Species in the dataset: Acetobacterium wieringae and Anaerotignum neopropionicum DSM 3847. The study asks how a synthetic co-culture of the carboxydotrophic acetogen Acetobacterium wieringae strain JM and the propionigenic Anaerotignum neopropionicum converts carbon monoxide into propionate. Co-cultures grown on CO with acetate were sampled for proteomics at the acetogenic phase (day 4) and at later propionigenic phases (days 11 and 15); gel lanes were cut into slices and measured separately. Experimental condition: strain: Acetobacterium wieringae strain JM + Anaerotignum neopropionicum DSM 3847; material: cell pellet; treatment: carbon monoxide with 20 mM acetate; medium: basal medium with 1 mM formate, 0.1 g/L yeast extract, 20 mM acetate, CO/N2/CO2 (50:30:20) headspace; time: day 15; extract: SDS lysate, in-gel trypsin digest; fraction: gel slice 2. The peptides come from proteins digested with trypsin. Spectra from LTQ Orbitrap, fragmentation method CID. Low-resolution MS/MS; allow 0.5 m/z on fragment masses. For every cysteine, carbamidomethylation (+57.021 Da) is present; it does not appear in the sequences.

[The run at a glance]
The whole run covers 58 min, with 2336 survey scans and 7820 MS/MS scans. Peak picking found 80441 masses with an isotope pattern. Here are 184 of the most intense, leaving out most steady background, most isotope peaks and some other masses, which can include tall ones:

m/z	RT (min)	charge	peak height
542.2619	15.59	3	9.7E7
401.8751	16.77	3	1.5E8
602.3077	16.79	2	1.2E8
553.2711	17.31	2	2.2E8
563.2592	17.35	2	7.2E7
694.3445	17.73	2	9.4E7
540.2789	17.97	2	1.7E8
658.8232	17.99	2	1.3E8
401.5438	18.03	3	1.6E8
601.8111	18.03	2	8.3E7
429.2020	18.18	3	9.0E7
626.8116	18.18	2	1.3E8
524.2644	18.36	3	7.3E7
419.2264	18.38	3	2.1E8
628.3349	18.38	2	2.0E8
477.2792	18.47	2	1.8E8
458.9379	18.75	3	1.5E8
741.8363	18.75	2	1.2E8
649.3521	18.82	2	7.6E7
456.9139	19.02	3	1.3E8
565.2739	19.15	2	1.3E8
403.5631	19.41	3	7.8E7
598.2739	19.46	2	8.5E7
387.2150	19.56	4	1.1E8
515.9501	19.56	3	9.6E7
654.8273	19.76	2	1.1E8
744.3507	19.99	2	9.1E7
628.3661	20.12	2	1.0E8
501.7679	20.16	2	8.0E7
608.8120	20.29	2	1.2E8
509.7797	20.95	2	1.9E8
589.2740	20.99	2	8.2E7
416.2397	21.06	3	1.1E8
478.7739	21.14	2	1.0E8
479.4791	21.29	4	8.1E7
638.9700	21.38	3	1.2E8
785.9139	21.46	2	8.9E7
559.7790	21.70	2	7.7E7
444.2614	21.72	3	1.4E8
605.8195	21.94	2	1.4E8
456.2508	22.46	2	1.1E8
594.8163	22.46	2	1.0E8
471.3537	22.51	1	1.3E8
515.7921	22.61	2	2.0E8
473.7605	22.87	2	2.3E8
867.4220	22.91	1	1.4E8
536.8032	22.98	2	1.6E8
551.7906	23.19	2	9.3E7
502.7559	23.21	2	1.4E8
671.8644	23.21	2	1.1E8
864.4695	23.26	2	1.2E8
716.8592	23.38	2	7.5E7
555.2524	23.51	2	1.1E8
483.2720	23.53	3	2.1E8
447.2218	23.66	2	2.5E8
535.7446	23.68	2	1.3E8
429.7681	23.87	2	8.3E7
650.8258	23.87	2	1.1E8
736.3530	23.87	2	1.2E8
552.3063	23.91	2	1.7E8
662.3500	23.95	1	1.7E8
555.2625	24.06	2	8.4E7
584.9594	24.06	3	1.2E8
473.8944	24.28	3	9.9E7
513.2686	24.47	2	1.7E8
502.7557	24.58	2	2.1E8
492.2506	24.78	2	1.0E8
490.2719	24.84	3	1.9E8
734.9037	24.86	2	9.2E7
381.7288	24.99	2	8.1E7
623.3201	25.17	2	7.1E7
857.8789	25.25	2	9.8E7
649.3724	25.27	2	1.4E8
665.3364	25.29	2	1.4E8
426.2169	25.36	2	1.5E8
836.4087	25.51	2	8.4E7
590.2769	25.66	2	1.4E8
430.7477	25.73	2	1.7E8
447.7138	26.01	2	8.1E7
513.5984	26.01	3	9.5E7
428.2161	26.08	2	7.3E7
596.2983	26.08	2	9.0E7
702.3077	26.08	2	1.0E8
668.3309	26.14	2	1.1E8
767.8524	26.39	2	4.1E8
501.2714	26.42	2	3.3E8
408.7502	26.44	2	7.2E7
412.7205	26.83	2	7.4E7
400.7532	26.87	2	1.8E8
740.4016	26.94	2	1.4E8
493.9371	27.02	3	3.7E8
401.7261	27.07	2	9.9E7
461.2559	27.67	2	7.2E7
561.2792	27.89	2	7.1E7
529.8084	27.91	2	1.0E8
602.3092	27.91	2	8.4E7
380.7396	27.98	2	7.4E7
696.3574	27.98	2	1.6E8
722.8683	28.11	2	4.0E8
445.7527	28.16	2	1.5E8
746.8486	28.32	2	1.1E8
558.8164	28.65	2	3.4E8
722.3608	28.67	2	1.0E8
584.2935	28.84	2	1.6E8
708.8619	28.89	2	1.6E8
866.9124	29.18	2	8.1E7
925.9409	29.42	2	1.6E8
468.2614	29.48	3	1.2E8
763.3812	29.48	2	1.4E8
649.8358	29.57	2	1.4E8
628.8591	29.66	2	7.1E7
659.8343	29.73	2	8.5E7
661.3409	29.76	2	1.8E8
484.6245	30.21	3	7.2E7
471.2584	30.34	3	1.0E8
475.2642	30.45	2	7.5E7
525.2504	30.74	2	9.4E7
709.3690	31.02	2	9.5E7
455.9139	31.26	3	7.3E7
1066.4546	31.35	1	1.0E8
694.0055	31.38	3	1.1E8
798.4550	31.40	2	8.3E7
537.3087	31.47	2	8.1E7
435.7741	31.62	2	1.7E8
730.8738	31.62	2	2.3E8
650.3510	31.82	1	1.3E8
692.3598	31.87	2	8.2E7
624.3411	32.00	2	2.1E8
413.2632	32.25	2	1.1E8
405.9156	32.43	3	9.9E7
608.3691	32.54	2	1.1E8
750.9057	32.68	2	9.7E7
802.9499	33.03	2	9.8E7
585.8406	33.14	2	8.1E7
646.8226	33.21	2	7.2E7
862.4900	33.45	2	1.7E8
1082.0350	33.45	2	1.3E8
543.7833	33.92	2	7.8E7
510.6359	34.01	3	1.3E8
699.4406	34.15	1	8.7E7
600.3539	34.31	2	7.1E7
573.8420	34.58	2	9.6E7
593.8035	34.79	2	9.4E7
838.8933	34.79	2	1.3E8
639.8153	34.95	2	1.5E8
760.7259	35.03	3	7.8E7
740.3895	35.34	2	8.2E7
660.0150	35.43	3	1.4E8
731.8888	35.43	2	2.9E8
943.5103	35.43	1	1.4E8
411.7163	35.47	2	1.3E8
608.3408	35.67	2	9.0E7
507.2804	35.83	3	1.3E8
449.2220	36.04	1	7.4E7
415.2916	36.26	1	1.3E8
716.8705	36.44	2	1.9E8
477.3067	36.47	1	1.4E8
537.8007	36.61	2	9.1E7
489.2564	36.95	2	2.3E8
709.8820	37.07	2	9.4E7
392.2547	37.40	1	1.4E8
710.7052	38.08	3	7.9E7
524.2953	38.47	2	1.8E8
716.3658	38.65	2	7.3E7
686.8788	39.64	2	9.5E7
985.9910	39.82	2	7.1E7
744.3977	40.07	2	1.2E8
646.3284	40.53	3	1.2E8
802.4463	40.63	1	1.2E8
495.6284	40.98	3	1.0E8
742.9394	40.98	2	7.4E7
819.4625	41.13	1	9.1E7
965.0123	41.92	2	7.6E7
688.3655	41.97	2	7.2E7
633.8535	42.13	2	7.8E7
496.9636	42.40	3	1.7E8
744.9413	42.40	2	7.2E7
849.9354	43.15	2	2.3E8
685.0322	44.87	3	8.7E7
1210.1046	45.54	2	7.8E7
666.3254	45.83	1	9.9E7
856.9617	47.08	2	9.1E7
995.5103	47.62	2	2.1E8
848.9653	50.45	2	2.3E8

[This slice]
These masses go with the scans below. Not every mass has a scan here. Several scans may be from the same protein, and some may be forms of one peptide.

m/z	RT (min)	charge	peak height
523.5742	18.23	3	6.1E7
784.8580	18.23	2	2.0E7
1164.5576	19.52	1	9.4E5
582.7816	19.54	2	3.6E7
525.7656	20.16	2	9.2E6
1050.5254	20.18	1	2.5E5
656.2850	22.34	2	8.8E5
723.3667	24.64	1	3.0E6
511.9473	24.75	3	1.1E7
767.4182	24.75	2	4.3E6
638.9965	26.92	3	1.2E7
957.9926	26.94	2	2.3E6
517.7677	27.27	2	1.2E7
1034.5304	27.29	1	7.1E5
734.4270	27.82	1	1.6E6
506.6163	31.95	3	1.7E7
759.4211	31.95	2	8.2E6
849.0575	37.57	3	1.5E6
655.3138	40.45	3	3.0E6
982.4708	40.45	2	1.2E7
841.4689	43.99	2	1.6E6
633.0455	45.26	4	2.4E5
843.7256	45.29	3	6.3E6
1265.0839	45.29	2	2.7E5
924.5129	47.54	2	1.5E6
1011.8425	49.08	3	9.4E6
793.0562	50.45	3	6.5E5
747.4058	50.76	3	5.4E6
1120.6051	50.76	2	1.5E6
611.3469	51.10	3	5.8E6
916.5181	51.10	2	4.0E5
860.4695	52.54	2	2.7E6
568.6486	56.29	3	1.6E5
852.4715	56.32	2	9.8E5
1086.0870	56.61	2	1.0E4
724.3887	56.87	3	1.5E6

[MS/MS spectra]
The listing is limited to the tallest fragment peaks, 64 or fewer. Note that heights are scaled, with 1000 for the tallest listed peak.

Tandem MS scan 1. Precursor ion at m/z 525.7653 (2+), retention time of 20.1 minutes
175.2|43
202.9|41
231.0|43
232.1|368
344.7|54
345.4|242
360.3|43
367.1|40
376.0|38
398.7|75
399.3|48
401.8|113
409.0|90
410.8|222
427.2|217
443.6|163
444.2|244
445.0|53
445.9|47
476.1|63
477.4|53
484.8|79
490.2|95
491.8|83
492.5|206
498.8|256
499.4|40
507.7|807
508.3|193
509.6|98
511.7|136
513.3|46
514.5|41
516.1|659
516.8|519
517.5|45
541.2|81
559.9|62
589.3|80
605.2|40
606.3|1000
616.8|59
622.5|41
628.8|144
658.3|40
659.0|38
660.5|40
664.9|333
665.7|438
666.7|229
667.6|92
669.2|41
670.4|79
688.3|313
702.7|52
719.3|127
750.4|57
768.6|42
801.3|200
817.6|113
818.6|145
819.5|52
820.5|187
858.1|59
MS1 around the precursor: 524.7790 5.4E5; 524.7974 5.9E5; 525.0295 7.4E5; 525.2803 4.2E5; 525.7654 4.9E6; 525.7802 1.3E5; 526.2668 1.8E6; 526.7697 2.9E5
Candidate sequences:
* ETTLNM[Oxidation]LGR | high
Protein: Chaperonin GroEL (groL, A0A136WF42, Anaerotignum neopropionicum)
Marked peaks: y1 = 175.2, b2 = 231.0, y2 = 232.1, y3 = 345.4, y6²⁺ = 360.3, y7²⁺ = 410.8, b4-H2O = 427.2, y4 = 492.5, p-H2O²⁺ = 516.8, b5-H2O = 541.2, y5-NH3 = 589.3, y5 = 606.3, b6-H2O = 688.3, y6 = 719.3, b7-H2O = 801.3, y7 = 820.5

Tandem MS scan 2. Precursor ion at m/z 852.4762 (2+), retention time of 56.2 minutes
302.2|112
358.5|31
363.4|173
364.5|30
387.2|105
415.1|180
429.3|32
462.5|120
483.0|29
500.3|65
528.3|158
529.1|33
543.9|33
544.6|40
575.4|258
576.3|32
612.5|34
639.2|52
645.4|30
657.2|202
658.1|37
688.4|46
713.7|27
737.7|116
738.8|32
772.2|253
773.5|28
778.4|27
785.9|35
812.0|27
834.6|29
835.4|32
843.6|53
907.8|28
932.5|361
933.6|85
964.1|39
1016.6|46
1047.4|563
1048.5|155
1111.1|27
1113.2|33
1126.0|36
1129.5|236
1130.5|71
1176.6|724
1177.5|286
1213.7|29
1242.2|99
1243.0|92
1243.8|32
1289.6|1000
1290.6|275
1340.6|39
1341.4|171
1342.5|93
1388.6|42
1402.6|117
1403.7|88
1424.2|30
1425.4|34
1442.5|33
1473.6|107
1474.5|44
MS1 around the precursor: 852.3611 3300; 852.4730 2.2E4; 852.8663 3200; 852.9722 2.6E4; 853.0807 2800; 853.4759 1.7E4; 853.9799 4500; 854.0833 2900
Candidate sequences:
* MVAILEDPFILVTDK | fairly high
Protein: Chaperonin GroEL (groL, A0A136WF42, Anaerotignum neopropionicum)
Marked peaks: b3 = 302.2, y3 = 363.4, y3 M+1 = 364.5, a4 = 387.2, b4 = 415.1, y4 = 462.5, a5 = 500.3, b5 = 528.3, b5 M+1 = 529.1, y5 = 575.4, y5 M+1 = 576.3, b6-H2O = 639.2, y11²⁺ = 645.4, b6 = 657.2, b6 M+1 = 658.1, y6 = 688.4, y13²⁺ = 737.7, b7 = 772.2, y7 = 835.4, p-H2O²⁺ = 843.6, y8 = 932.5, y8 M+1 = 933.6, b9 = 1016.6, y9 = 1047.4, y9 M+1 = 1048.5, b10 = 1129.5, b10 M+1 = 1130.5, y10 = 1176.6, y10 M+1 = 1177.5, y11 = 1289.6, y11 M+1 = 1290.6, y12 = 1402.6, y12 M+1 = 1403.7, y13 = 1473.6, y13 M+1 = 1474.5

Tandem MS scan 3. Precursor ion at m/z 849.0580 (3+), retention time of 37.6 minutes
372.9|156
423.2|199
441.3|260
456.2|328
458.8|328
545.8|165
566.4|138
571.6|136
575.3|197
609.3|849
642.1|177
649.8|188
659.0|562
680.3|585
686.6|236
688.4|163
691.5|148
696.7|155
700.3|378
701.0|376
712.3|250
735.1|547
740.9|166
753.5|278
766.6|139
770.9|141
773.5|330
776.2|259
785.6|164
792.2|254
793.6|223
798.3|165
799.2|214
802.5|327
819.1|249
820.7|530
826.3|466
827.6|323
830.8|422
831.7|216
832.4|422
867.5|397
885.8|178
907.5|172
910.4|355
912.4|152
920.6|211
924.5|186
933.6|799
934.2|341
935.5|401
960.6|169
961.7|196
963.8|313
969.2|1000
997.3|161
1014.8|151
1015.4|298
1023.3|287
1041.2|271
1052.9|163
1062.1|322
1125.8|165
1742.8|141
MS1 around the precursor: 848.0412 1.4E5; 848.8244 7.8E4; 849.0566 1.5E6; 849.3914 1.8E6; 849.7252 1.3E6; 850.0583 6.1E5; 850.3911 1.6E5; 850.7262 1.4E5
Candidate sequences:
* HVANVAAISAGDDEVGDMIADAM[Oxidation]EK | fairly high
Protein: Chaperonin GroEL (groL, A0A136WF42, Anaerotignum neopropionicum)
Marked peaks: y3 = 423.2, b6-NH3 = 575.3, y5 = 609.3, y6 = 680.3, b8 or y7-NH3 = 776.2, b17-H2O²⁺ = 802.5, y17²⁺ = 885.8, y8 = 924.5, b19²⁺ = 933.6, b20²⁺ = 969.2, b22²⁺ = 1062.1

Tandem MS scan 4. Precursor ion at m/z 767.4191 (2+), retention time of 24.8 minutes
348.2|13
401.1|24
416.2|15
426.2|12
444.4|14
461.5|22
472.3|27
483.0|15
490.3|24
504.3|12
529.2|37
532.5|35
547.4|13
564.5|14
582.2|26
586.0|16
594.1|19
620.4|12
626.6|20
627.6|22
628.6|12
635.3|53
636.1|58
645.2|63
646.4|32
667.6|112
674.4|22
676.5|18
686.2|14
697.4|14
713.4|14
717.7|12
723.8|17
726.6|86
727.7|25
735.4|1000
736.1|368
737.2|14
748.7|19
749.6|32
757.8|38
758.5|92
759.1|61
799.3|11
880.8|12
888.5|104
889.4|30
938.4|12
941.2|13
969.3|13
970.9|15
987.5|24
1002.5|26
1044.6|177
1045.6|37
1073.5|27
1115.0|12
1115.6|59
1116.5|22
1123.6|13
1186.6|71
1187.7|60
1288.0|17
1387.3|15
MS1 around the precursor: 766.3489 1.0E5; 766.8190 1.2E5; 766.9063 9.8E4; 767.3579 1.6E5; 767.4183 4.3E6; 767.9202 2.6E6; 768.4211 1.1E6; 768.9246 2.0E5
Candidate sequences:
* SLM[Oxidation]AAGVDKLANTVK | high
Protein: Chaperonin GroEL (groL, A0A136WF42, Anaerotignum neopropionicum)
Marked peaks: b4-H2O = 401.1, b5-H2O = 472.3, b5 = 490.3, b6-H2O = 529.2, y5 = 532.5, y13²⁺ = 667.6, p-H2O²⁺ = 758.5, y8 = 888.5, b9 = 889.4, y9 = 987.5, b10 = 1002.5, y10 = 1044.6, b11 = 1073.5, y11 = 1115.6, y11 M+1 = 1116.5, y12 = 1186.6

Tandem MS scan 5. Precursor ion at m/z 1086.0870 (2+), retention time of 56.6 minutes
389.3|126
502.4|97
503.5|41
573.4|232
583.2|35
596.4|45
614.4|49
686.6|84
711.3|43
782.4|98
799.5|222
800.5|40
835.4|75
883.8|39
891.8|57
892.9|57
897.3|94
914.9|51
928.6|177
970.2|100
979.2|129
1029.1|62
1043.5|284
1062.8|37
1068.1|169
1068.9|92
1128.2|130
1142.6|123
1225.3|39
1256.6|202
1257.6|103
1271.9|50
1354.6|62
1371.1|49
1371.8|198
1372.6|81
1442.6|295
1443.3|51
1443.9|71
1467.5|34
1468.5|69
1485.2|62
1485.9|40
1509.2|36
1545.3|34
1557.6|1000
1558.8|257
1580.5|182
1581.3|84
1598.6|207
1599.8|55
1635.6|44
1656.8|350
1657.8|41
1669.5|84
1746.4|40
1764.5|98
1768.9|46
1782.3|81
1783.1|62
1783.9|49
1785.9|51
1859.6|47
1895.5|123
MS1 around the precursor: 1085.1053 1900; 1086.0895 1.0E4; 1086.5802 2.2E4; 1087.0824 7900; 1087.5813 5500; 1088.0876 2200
Candidate sequences:
* ITTAQVDADNVDELIALIEK | fairly high
Protein: Carboxynorspermidine synthase (ACWI_16260, A0A1F2PI93, Acetobacterium wieringae)
Marked peaks: y3 = 389.3, y4 = 502.4, y4 M+1 = 503.5, y5 = 573.4, b6-H2O = 596.4, b6 = 614.4, y12²⁺ or y6 = 686.6, b7-H2O = 711.3, b8-H2O or y7-NH3 = 782.4, y7 = 799.5, y7 M+1 = 800.5, y16²⁺ = 892.9, b9-H2O = 897.3, y8 = 928.6, y18-H2O²⁺ = 970.2, y18²⁺ = 979.2, y9 = 1043.5, b11 = 1128.2, y10 = 1142.6, y11 = 1256.6, y11 M+1 = 1257.6, y12 = 1371.8, y13 = 1442.6, b14-H2O = 1467.5, b14-NH3 = 1468.5, b14 = 1485.9, y14 = 1557.6, b15 = 1598.6, y15 = 1656.8, y15 M+1 = 1657.8, b17 = 1783.1, b17 M+1 = 1783.9

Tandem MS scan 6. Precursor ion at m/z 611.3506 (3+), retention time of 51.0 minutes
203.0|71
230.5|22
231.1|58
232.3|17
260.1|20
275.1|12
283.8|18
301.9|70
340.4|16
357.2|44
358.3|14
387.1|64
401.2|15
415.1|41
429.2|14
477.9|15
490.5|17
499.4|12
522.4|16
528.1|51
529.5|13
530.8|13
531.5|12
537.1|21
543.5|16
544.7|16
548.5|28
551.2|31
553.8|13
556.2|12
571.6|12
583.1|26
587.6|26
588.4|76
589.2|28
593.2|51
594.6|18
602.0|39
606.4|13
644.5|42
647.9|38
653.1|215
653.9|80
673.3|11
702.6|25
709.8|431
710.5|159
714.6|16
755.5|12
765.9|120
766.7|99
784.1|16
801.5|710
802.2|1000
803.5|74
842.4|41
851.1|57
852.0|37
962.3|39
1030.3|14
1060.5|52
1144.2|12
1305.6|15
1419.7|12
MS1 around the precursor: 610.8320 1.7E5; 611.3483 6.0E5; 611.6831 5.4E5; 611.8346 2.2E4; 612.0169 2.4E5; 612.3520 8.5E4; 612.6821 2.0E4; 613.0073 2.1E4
Against scan 2, this peptide measures about 128.09 Da heavier. The peaks in common include that scan's b3, b4 and b5. Moved by the same mass, divided by the ion's charge: that scan's y8 to 1060.5 (y9 here), y11²⁺ to 709.8 (y12²⁺ here), y13²⁺ to 801.5 (y14²⁺ here).
Candidate sequences:
* MVAILEDPFILVTDKK | high
Protein: Chaperonin GroEL (groL, A0A136WF42, Anaerotignum neopropionicum)
Marked peaks: a2 = 203.0, b2 = 231.1, b3 = 301.9, b4 = 415.1, b5 = 528.1, y10²⁺ = 588.4, y11²⁺ = 653.1, y12²⁺ = 709.8, y13²⁺ = 765.9, y14²⁺ = 801.5, y15²⁺ = 851.1, y9 = 1060.5

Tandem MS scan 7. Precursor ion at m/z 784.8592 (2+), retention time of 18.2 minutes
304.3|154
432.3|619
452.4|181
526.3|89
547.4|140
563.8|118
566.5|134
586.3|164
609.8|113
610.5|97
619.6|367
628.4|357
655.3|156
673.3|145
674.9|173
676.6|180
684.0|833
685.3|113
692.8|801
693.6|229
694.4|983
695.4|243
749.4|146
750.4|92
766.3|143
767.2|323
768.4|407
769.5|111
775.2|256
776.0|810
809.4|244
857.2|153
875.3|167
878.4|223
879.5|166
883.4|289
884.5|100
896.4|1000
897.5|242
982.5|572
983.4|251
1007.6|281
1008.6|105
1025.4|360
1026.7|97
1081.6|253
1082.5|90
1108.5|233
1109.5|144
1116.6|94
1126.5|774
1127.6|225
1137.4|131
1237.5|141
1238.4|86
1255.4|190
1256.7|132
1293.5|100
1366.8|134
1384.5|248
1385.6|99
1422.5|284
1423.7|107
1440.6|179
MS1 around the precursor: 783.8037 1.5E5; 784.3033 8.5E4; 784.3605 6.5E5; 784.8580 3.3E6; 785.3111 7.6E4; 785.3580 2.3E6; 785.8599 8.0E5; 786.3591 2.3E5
Candidate sequences:
* AIEETESDFDREK | high
Protein: Chaperonin GroEL (groL, A0A136WF42, Anaerotignum neopropionicum)
Marked peaks: y3 = 432.3, b5-H2O = 526.3, y9²⁺ = 563.8, y10²⁺ = 628.4, b6-H2O = 655.3, b6 = 673.3, y11²⁺ = 692.8, y5 = 694.4, y5 M+1 = 695.4, y12²⁺ = 749.4, p-H2O²⁺ = 776.0, y6 = 809.4, b8 = 875.3, y7 = 896.4, y7 M+1 = 897.5, y8 = 1025.4, y9-H2O = 1108.5, y9-H2O M+1 = 1109.5, y9 = 1126.5, y9 M+1 = 1127.6, b10 = 1137.4, y10-H2O = 1237.5, y10-H2O M+1 = 1238.4, y10 = 1255.4, b11 = 1293.5, y11 = 1384.5, y11 M+1 = 1385.6, b12 = 1422.5, b12 M+1 = 1423.7

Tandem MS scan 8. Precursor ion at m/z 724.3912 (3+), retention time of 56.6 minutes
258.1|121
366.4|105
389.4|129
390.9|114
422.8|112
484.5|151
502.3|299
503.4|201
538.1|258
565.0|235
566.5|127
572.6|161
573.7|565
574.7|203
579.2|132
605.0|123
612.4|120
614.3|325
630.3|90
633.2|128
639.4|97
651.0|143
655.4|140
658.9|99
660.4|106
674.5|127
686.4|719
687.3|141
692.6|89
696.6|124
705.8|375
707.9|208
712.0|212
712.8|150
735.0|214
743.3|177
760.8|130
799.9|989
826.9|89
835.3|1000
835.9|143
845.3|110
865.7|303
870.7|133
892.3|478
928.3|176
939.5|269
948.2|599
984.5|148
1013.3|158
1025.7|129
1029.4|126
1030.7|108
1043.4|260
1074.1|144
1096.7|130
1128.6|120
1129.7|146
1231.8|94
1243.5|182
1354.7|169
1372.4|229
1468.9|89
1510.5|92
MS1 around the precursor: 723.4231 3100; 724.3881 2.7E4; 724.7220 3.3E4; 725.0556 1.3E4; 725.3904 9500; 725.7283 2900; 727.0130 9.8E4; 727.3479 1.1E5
The same neutral mass as scan 5, at another charge and at about the same time. The peaks in common include that scan's b6, b11, y3, y4 and y9.
Candidate sequences:
* ITTAQVDADNVDELIALIEK | fairly high
Protein: Carboxynorspermidine synthase (ACWI_16260, A0A1F2PI93, Acetobacterium wieringae)
Marked peaks: y2-H2O or b5²⁺ = 258.1, y3 = 389.4, y4 = 502.3, b11²⁺ = 565.0, b6 = 614.3, y6 = 686.4, y6 M+1 = 687.3, b14²⁺ = 743.3, b15²⁺ = 799.9, b16²⁺ = 835.3, b17²⁺ = 892.3, y17²⁺ or y8 = 928.3, b18-H2O²⁺ = 939.5, b18²⁺ = 948.2, b19²⁺ = 1013.3, b10 or y19²⁺ = 1029.4, y9 = 1043.4, b11 = 1128.6, b12 = 1243.5, b13-H2O or y12-NH3 = 1354.7, b13 = 1372.4

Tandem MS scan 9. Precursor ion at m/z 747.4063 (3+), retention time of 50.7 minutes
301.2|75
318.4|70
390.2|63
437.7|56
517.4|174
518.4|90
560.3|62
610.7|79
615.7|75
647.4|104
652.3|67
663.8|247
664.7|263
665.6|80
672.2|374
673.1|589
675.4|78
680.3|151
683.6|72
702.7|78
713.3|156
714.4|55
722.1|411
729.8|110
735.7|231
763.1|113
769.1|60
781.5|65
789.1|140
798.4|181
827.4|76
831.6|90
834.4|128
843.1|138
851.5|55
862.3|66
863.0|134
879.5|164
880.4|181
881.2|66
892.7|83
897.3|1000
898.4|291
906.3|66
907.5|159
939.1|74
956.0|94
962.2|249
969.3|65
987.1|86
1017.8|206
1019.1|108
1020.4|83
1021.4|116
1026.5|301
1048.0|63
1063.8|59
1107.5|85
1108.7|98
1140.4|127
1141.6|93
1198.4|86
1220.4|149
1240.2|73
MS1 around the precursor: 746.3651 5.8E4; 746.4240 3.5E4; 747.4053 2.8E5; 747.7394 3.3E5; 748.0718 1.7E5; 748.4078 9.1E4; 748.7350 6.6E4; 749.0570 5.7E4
Candidate sequences:
* ISNIQELVPLLEQVM[Oxidation]QANGK | high
Protein: Chaperonin GroEL (groL, A0A136WF42, Anaerotignum neopropionicum)
Marked peaks: y3-NH3 = 301.2, y5 = 517.4, b11²⁺ = 610.7, y12²⁺ = 672.2, b12²⁺ = 675.4, y13²⁺ = 722.1, y7 = 763.1, b7-NH3 = 781.5, b14²⁺ = 789.1, b7 = 798.4, y15²⁺ = 843.1, b8-H2O = 879.5, b8-NH3 = 880.4, b8-NH3 M+1 = 881.2, b8 = 897.3, b8 M+1 = 898.4, y16²⁺ = 907.5, b17²⁺ = 962.2, y9 = 1020.4, b10 = 1107.5

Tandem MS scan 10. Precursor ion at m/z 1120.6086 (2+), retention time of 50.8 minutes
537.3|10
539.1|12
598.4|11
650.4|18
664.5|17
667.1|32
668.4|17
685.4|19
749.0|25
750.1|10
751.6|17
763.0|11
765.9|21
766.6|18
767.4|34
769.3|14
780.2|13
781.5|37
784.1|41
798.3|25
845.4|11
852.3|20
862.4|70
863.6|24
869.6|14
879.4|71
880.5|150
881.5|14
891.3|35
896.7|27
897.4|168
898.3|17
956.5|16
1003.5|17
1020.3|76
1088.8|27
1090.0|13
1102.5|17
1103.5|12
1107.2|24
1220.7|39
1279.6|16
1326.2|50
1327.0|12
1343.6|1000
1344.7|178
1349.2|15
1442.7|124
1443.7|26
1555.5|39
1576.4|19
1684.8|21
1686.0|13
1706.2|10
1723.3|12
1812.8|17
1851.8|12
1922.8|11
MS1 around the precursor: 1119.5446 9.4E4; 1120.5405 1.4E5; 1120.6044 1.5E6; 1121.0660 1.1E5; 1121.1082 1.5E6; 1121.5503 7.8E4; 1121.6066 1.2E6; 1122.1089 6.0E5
The same neutral mass as scan 9, in a different charge state and at about the same time. Recurring here: scan 9's b7, b8 and y9.
Candidate sequences:
* ISNIQELVPLLEQVM[Oxidation]QANGK | high
Protein: Chaperonin GroEL (groL, A0A136WF42, Anaerotignum neopropionicum)
Marked peaks: b6-H2O = 667.1, b7-NH3 = 781.5, b7 = 798.3, b8-H2O = 879.4, b8-NH3 = 880.5, b8-NH3 M+1 = 881.5, y8 = 891.3, b8 = 897.4, b8 M+1 = 898.3, y9 = 1020.3, b11 = 1220.7, y12 = 1343.6, y12 M+1 = 1344.7, y13 = 1442.7, y13 M+1 = 1443.7, y15 = 1684.8, y15 M+1 = 1686.0

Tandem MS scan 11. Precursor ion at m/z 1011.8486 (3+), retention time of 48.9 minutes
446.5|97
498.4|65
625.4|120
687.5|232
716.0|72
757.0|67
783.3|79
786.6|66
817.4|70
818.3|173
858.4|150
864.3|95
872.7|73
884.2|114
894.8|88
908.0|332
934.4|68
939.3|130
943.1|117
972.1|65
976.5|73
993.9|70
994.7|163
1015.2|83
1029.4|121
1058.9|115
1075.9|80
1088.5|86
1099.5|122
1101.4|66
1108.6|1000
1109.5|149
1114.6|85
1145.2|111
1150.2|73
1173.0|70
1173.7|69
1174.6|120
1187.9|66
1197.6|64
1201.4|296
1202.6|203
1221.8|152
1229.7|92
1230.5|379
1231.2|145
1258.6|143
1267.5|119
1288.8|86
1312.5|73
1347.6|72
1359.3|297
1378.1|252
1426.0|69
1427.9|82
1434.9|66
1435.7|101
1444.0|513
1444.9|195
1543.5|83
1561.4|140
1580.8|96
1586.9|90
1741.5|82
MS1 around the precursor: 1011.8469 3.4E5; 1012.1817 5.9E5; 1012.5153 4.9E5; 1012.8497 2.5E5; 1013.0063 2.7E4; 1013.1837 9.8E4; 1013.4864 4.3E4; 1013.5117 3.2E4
Candidate sequences:
* EVATQTNDVAGDGTTTATVLAQAMIQEGLK | fairly high
Protein: Chaperonin GroEL (groL, A0A136WF42, Anaerotignum neopropionicum)
Marked peaks: y6 = 687.5, y7 = 818.3, b18-H2O²⁺ = 858.4, b19-H2O²⁺ or y18-H2O²⁺ = 908.0, y20-H2O²⁺ = 993.9, b10 = 1029.4, y10 = 1088.5, b23-H2O²⁺ = 1099.5, b23²⁺ = 1108.6, b12 or y11 = 1201.4, b25²⁺ = 1230.5, b13 = 1258.6, b29²⁺ = 1444.0, b16-H2O = 1543.5

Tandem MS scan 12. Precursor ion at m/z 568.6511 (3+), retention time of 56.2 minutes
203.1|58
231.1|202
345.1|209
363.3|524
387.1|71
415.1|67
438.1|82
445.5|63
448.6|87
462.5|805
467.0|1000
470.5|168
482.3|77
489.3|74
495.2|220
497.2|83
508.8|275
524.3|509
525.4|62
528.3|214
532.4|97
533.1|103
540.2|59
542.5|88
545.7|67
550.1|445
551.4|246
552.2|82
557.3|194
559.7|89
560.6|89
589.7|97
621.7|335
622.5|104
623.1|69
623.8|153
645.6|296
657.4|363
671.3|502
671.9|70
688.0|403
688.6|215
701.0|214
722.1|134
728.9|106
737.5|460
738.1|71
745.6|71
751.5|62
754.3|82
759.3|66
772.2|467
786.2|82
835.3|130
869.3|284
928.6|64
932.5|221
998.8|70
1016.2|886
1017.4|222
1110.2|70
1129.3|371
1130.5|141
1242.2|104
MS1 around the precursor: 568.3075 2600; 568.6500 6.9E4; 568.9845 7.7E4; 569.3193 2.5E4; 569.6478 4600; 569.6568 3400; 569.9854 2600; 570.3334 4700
The same neutral mass as scan 2, in a different charge state and at about the same time. The peaks in common include scan 2's b9, y3, y4, y6, y7, y8, y11²⁺ and y13²⁺.
Candidate sequences:
* MVAILEDPFILVTDK | high
Protein: Chaperonin GroEL (groL, A0A136WF42, Anaerotignum neopropionicum)
Marked peaks: a2 = 203.1, b2 = 231.1, y3-H2O or y6²⁺ = 345.1, y3 = 363.3, b4 = 415.1, y4 = 462.5, y8²⁺ = 467.0, b9²⁺ = 508.8, y9²⁺ = 524.3, b5 = 528.3, y5-H2O = 557.3, b11²⁺ = 621.7, y11²⁺ = 645.6, b6 = 657.4, b12²⁺ = 671.3, y6 = 688.6, b13²⁺ = 722.1, y13²⁺ = 737.5, b7-H2O = 754.3, b7 = 772.2, y7 = 835.3, b8 = 869.3, y8 = 932.5, b9 = 1016.2, b9 M+1 = 1017.4

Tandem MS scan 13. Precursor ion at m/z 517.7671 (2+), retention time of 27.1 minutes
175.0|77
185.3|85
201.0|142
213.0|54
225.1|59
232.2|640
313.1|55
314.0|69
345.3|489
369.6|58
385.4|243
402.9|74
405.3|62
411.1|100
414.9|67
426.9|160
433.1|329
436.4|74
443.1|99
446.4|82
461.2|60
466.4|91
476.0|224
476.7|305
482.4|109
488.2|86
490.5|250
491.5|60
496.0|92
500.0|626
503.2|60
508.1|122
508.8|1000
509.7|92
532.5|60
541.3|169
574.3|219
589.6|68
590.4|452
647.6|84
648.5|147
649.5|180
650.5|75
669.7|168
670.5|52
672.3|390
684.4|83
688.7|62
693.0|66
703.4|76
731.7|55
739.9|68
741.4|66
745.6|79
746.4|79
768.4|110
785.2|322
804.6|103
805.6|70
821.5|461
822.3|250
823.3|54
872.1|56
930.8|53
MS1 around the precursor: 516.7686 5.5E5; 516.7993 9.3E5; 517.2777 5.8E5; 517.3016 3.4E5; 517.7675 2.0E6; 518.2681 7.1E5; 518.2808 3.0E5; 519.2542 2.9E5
Against scan 1, the neutral mass is about 16.00 Da lighter. The peaks in common include scan 1's y2 and y3. Shifted by that mass, divided by the ion's charge: that scan's y5 to 590.4, y6 to 703.4, y7 to 804.6, y7²⁺ to 402.9.
Candidate sequences:
* ETTLNMLGR | high
Protein: Chaperonin GroEL (groL, A0A136WF42, Anaerotignum neopropionicum)
Marked peaks: b2-H2O = 213.0, y2 = 232.2, y3 = 345.3, y7²⁺ = 402.9, p-H2O²⁺ = 508.8, b5-H2O = 541.3, y5 = 590.4, b6-H2O = 672.3, y6 = 703.4, y7 = 804.6

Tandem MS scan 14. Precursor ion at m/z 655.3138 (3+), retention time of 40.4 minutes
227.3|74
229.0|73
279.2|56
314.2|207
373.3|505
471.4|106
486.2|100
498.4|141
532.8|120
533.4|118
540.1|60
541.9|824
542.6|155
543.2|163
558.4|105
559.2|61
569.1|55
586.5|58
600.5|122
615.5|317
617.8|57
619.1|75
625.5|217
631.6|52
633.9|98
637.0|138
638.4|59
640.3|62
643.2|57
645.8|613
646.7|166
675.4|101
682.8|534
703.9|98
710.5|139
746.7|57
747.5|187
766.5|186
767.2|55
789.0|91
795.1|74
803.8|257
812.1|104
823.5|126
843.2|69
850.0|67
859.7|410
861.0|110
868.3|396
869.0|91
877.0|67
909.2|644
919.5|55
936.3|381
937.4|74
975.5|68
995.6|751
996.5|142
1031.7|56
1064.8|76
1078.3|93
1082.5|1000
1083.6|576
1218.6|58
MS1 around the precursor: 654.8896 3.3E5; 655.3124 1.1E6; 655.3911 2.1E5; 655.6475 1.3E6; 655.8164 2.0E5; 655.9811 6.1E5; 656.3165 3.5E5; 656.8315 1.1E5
Candidate sequences:
* DIELEDPYENMGAQLVK | high
Protein: Chaperonin GroEL (groL, A0A136WF42, Anaerotignum neopropionicum)
Marked peaks: b2 = 229.0, b4 = 471.4, y5 = 558.4, b5 or b10-H2O²⁺ = 600.5, y6 = 615.5, y11²⁺ = 625.5, b11²⁺ = 675.4, y12²⁺ = 682.8, b12²⁺ = 703.9, y13²⁺ = 747.5, y14²⁺ or b14²⁺ = 803.8, b7 = 812.1, b15²⁺ or y15-H2O²⁺ = 859.7, y15²⁺ = 868.3, b16²⁺ = 909.2, b8 = 975.5, b10 = 1218.6

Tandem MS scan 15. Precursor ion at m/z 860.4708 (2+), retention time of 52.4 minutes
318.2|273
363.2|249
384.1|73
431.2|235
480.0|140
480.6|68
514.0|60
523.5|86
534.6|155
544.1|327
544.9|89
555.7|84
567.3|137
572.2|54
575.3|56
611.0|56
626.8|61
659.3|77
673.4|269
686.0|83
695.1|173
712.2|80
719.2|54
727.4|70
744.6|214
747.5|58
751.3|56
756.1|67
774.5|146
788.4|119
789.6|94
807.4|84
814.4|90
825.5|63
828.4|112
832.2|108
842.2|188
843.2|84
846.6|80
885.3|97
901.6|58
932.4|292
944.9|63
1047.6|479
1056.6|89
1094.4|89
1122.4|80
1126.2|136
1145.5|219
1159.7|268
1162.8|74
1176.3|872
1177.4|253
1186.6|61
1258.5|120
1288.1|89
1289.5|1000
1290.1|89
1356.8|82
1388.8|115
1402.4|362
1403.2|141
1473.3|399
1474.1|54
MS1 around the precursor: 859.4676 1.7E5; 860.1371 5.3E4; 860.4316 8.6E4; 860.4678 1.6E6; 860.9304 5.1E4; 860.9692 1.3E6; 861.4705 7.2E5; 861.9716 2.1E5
Compared with scan 2, the neutral mass is about 15.99 Da heavier. Shared peaks include that scan's y3, y5, y8, y9, y10, y11 and y12. Shifted by that mass: that scan's b3 to 318.2, b4 to 431.2, b5 to 544.1, b6 to 673.4, b7 to 788.4.
Candidate sequences:
* M[Oxidation]VAILEDPFILVTDK | high
Protein: Chaperonin GroEL (groL, A0A136WF42, Anaerotignum neopropionicum)
Marked peaks: b3 = 318.2, y3 = 363.2, b4 = 431.2, b5 = 544.1, y5 = 575.3, b6 = 673.4, b7 = 788.4, b8 = 885.3, y8 = 932.4, y9 = 1047.6, b10 = 1145.5, y10 = 1176.3, y10 M+1 = 1177.4, b11 = 1258.5, y11 = 1289.5, y12 = 1402.4

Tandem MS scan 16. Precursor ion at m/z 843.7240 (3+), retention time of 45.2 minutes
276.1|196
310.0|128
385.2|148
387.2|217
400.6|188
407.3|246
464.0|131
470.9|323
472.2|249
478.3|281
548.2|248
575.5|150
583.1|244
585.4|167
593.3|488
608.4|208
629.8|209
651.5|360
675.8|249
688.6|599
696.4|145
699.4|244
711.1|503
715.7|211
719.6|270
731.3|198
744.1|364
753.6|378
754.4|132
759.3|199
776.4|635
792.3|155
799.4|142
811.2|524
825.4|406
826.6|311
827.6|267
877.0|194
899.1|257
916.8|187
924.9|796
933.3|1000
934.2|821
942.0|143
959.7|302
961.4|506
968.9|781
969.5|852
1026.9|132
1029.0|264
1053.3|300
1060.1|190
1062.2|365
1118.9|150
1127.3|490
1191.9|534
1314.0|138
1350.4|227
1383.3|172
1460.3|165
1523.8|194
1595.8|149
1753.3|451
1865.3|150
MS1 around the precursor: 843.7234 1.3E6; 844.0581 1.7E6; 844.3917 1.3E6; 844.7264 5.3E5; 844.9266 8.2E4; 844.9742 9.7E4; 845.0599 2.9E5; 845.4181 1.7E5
Relative to scan 3, the neutral mass is about 16.00 Da lighter. The peaks in common include that scan's b19²⁺, b20²⁺ and b22²⁺. Shifted by that mass: scan 3's y3 to 407.3, y5 to 593.3.
Candidate sequences:
* HVANVAAISAGDDEVGDMIADAMEK | high
Protein: Chaperonin GroEL (groL, A0A136WF42, Anaerotignum neopropionicum)
Marked peaks: y2 = 276.1, y3 = 407.3, y4 = 478.3, y5 = 593.3, b14²⁺ = 675.8, b16²⁺ = 753.6, y7-H2O or b8-NH3 = 759.3, b8 = 776.4, b17²⁺ = 811.2, b18²⁺ = 877.0, b19²⁺ = 933.3, b20²⁺ = 968.9, y19²⁺ = 969.5, b21²⁺ = 1026.9, b22²⁺ = 1062.2, b23²⁺ = 1127.3, b24²⁺ = 1191.9

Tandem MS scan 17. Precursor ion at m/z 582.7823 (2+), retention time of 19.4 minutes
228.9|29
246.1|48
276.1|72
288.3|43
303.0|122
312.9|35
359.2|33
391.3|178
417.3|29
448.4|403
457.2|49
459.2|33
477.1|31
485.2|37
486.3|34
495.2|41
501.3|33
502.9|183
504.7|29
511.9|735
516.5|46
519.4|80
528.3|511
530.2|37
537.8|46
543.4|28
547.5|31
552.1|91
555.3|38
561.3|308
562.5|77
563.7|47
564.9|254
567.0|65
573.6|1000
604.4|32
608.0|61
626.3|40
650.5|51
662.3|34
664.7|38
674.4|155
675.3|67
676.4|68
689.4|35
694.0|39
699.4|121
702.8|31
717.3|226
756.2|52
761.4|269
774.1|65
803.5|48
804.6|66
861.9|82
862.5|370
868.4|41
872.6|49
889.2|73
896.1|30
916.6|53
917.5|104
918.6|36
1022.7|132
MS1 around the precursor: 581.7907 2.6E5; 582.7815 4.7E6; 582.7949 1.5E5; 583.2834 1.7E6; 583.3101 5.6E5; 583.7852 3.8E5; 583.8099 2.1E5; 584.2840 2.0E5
Candidate sequences:
* AACTSLIGDEK | high
Protein: Chaperonin GroEL (groL, A0A136WF42, Anaerotignum neopropionicum)
Marked peaks: y2 = 276.1, b3 = 303.0, y3 = 391.3, y4 = 448.4, y9-H2O²⁺ = 502.9, y9²⁺ = 511.9, y5 = 561.3, p-H2O²⁺ = 573.6, b6 = 604.4, y6 = 674.4, y6 M+1 = 675.3, b7-H2O = 699.4, b7 = 717.3, y7 = 761.4, y8 = 862.5, y9 = 1022.7

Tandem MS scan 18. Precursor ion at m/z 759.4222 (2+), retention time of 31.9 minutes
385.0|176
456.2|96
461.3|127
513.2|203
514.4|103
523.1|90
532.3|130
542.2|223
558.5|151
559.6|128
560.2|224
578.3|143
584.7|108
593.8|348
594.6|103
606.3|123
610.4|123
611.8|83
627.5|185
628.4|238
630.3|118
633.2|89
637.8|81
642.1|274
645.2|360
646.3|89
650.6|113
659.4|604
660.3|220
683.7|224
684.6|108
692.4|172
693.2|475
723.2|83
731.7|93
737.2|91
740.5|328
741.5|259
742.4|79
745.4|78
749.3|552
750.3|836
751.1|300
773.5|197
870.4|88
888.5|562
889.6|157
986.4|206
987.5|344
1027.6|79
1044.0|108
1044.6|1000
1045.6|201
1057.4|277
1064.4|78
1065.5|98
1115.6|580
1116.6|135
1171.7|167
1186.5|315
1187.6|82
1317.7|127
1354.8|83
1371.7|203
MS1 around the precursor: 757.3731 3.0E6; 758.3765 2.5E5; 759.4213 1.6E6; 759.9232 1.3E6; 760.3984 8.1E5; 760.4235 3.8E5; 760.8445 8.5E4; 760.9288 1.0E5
Compared with scan 4, this peptide measures about 15.99 Da lighter. Recurring here: that scan's y5, y8, y9, y10, y11 and y12. Moved by the same mass, divided by the ion's charge: that scan's b10 to 986.4, b11 to 1057.4, y13²⁺ to 659.4.
Candidate sequences:
* SLMAAGVDKLANTVK | high
Protein: Chaperonin GroEL (groL, A0A136WF42, Anaerotignum neopropionicum)
Marked peaks: b4-H2O = 385.0, b5-H2O = 456.2, y4 = 461.3, b6-H2O = 513.2, y5 = 532.3, y11²⁺ = 558.5, y12²⁺ = 593.8, b7 = 630.3, y6 = 645.2, y6 M+1 = 646.3, y13²⁺ = 659.4, b8 = 745.4, p-H2O²⁺ = 750.3, y7 = 773.5, y8-H2O = 870.4, y8 = 888.5, y8 M+1 = 889.6, b10 = 986.4, y9 = 987.5, y10-NH3 = 1027.6, y10 = 1044.6, y10 M+1 = 1045.6, b11 = 1057.4, y11 = 1115.6, y11 M+1 = 1116.6, b12 = 1171.7, y12 = 1186.5, y12 M+1 = 1187.6, y13 = 1317.7, b14 = 1371.7

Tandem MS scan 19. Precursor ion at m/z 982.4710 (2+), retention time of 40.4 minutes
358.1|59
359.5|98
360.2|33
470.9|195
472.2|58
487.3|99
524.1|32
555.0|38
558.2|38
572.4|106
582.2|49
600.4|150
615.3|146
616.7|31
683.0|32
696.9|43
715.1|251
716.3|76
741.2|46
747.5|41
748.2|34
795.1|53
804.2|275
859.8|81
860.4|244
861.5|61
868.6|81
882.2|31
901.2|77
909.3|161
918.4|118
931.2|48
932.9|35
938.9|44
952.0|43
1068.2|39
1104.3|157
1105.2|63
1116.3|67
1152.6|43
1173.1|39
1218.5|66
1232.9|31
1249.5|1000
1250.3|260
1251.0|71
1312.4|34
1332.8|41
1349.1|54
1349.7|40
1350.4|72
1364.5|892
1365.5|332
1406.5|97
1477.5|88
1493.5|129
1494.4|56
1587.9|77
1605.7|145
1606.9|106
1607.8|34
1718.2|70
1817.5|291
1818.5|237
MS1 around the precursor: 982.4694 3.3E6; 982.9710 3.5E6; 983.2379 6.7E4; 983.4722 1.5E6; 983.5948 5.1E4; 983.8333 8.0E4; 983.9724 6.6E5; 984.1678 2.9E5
Same neutral mass as scan 14, in a different charge state and at about the same time. The peaks in common include that scan's b4, b10, y5, y6, y12²⁺, y13²⁺ and y15²⁺.
Candidate sequences:
* DIELEDPYENMGAQLVK | high
Protein: Chaperonin GroEL (groL, A0A136WF42, Anaerotignum neopropionicum)
Marked peaks: b3 = 358.1, b4 = 470.9, y4 = 487.3, y5 = 558.2, b5-H2O = 582.2, b5 = 600.4, y6 = 615.3, y12²⁺ = 683.0, b6 = 715.1, y13²⁺ = 747.5, y14²⁺ = 804.2, y8 = 860.4, y8 M+1 = 861.5, y15²⁺ = 868.6, b9 = 1104.3, b9 M+1 = 1105.2, y10 = 1152.6, b10 = 1218.5, y11 = 1249.5, y11 M+1 = 1250.3, y12 = 1364.5, y12 M+1 = 1365.5, b12 = 1406.5, b13 = 1477.5, y13 = 1493.5, y13 M+1 = 1494.4, b14 = 1605.7, y14 = 1606.9, y14 M+1 = 1607.8, b16 = 1817.5, b16 M+1 = 1818.5

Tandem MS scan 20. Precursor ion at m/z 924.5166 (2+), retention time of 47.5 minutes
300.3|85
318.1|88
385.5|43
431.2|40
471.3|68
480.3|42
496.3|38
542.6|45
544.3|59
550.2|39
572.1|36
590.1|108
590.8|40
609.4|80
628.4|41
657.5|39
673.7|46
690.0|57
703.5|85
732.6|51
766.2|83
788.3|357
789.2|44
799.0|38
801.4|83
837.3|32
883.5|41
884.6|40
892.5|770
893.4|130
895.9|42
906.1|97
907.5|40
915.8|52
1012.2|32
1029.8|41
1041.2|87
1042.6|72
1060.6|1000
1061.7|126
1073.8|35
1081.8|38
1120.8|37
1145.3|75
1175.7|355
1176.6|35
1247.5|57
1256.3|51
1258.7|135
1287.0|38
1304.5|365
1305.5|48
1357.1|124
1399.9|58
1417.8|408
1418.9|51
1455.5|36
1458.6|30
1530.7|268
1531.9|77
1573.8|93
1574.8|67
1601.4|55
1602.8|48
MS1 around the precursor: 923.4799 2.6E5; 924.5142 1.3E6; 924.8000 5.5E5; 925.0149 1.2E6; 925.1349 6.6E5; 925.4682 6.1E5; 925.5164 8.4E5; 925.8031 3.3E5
Against scan 6, this peptide measures about 15.99 Da heavier. The peaks in common include scan 6's y9, y13²⁺ and y14²⁺. Moved by the same mass: scan 6's b3 to 318.1, b4 to 431.2, b5 to 544.3.
Candidate sequences:
* M[Oxidation]VAILEDPFILVTDKK | high
Protein: Chaperonin GroEL (groL, A0A136WF42, Anaerotignum neopropionicum)
Marked peaks: b3-H2O = 300.3, b3 = 318.1, b4 = 431.2, b5 = 544.3, y5 = 590.1, y6 = 703.5, y13²⁺ = 766.2, b7 = 788.3, b7 M+1 = 789.2, y14²⁺ = 801.4, y9-H2O = 1042.6, y9 = 1060.6, y9 M+1 = 1061.7, y10 = 1175.7, y10 M+1 = 1176.6, b11 = 1258.7, y11 = 1304.5, y11 M+1 = 1305.5, y12-H2O = 1399.9, y12 = 1417.8, y12 M+1 = 1418.9, b13 = 1458.6, y13 = 1530.7, b14 = 1573.8, b14 M+1 = 1574.8

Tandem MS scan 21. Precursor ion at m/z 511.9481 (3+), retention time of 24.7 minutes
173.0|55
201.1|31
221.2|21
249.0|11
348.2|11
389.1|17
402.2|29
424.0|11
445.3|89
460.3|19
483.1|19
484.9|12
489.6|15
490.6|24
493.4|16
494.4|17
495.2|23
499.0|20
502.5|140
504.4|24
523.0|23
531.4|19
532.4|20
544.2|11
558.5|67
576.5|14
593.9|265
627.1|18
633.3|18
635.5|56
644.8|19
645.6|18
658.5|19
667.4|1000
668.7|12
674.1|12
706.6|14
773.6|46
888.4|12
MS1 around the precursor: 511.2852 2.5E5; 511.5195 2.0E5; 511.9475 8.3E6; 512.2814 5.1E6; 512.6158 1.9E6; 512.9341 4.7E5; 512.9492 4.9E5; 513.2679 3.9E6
Against scan 18, this peptide measures about 15.99 Da heavier. Shared peaks include scan 18's y5, y7, y11²⁺ and y12²⁺. Shifted by that mass, divided by the ion's charge: scan 18's y13²⁺ to 667.4.
Candidate sequences:
* SLM[Oxidation]AAGVDKLANTVK | high
Protein: Chaperonin GroEL (groL, A0A136WF42, Anaerotignum neopropionicum)
Marked peaks: b2 = 201.1, y10²⁺ = 523.0, y5 = 532.4, y11²⁺ = 558.5, y12²⁺ = 593.9, y13²⁺ = 667.4, y7 = 773.6

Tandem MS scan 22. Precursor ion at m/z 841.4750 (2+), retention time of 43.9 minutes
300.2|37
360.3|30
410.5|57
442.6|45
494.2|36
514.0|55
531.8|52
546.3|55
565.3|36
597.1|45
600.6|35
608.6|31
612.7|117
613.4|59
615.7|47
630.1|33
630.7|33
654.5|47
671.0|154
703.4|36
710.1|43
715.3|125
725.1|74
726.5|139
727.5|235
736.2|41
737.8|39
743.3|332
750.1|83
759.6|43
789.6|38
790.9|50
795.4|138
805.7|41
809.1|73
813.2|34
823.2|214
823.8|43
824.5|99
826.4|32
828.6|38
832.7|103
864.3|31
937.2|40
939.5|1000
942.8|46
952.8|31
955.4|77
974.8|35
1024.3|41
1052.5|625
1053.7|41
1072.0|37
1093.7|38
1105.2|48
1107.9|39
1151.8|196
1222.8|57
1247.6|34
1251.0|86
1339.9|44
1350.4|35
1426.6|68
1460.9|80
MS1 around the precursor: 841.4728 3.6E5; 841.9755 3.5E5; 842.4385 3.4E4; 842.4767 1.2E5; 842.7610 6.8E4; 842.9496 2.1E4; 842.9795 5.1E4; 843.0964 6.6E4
Candidate sequences:
* QFLAAVLPDPSTLGPR | medium
Protein: Carboxynorspermidine synthase (ACWI_16260, A0A1F2PI93, Acetobacterium wieringae), if the peptide is right
Marked peaks: a7 = 715.3, b7-NH3 = 726.5, y7 = 727.5, b7 = 743.3, y8-H2O = 824.5, p-H2O²⁺ = 832.7, y9 = 939.5, b9 = 955.4, y10 = 1052.5, y11 = 1151.8

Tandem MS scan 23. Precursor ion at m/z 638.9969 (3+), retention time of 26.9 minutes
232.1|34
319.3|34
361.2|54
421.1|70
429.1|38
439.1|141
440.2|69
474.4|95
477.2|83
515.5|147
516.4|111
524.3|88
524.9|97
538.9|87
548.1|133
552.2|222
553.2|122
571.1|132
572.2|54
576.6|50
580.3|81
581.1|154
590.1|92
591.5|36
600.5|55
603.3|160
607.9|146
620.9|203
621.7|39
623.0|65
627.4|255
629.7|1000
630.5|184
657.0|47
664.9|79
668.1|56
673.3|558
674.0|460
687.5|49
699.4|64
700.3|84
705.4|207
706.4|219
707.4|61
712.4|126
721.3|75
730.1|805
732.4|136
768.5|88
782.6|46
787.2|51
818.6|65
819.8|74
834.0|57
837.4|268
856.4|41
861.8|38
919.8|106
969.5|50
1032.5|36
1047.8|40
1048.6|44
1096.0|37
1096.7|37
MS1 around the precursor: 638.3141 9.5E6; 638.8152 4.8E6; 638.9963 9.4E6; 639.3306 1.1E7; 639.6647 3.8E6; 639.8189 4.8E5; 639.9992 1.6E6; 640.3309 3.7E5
Candidate sequences:
* ELTIIADGAGNKEEIEGR | high
Protein: Chaperonin GroEL (groL, A0A136WF42, Anaerotignum neopropionicum)
Marked peaks: y2 = 232.1, y3 = 361.2, y4 = 474.4, y15³⁺ = 524.9, y10²⁺ or b5-H2O = 552.2, y11²⁺ = 580.3, y5 = 603.3, b13²⁺ = 657.0, y13²⁺ = 673.3, b14-H2O²⁺ = 712.4, y14²⁺ = 730.1, y6 = 732.4, y16²⁺ = 837.4

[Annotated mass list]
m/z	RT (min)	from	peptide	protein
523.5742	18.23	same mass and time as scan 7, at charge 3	AIEETESDFDREK	groL
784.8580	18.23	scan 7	AIEETESDFDREK	groL
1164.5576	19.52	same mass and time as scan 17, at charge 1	AACTSLIGDEK	groL
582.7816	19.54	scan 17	AACTSLIGDEK	groL
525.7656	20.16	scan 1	ETTLNM[Oxidation]LGR	groL
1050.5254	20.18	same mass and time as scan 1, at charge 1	ETTLNM[Oxidation]LGR	groL
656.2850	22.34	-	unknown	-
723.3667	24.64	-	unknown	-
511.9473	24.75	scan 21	SLM[Oxidation]AAGVDKLANTVK	groL
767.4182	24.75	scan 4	SLM[Oxidation]AAGVDKLANTVK	groL
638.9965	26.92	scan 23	ELTIIADGAGNKEEIEGR	groL
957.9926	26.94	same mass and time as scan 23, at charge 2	ELTIIADGAGNKEEIEGR	groL
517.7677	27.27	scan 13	ETTLNMLGR	groL
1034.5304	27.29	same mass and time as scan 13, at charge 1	ETTLNMLGR	groL
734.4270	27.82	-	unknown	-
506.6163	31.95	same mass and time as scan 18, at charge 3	SLMAAGVDKLANTVK	groL
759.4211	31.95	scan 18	SLMAAGVDKLANTVK	groL
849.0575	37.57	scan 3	HVANVAAISAGDDEVGDMIADAM[Oxidation]EK	groL
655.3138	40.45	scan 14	DIELEDPYENMGAQLVK	groL
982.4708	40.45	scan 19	DIELEDPYENMGAQLVK	groL
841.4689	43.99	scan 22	QFLAAVLPDPSTLGPR (uncertain)	Carboxynorspermidine synthase (A0A1F2PI93), if the peptide is right
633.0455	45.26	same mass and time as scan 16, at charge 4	HVANVAAISAGDDEVGDMIADAMEK	groL
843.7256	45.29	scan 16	HVANVAAISAGDDEVGDMIADAMEK	groL
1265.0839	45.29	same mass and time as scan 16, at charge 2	HVANVAAISAGDDEVGDMIADAMEK	groL
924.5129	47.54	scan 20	M[Oxidation]VAILEDPFILVTDKK	groL
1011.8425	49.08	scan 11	EVATQTNDVAGDGTTTATVLAQAMIQEGLK	groL
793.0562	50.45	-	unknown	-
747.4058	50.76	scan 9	ISNIQELVPLLEQVM[Oxidation]QANGK	groL
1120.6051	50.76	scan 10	ISNIQELVPLLEQVM[Oxidation]QANGK	groL
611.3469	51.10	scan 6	MVAILEDPFILVTDKK	groL
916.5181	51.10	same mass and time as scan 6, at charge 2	MVAILEDPFILVTDKK	groL
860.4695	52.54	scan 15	M[Oxidation]VAILEDPFILVTDK	groL
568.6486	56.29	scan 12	MVAILEDPFILVTDK	groL
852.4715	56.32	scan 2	MVAILEDPFILVTDK	groL
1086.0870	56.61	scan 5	ITTAQVDADNVDELIALIEK	Carboxynorspermidine synthase (A0A1F2PI93)
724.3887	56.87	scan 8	ITTAQVDADNVDELIALIEK	Carboxynorspermidine synthase (A0A1F2PI93)

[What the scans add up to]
- Scans 1, 2, 3, 4, 6, 7, 9, 10, 11, 12, 13, 14, 15, 16, 17, 18, 19, 20, 21 and 23: 11 peptides of Chaperonin GroEL (groL, A0A136WF42, Anaerotignum neopropionicum). These scans cover residues 13-27, 58-104, 142-166, 209-244, 309-317, 326-343, 350-362 and 426-436 of its 542 residues.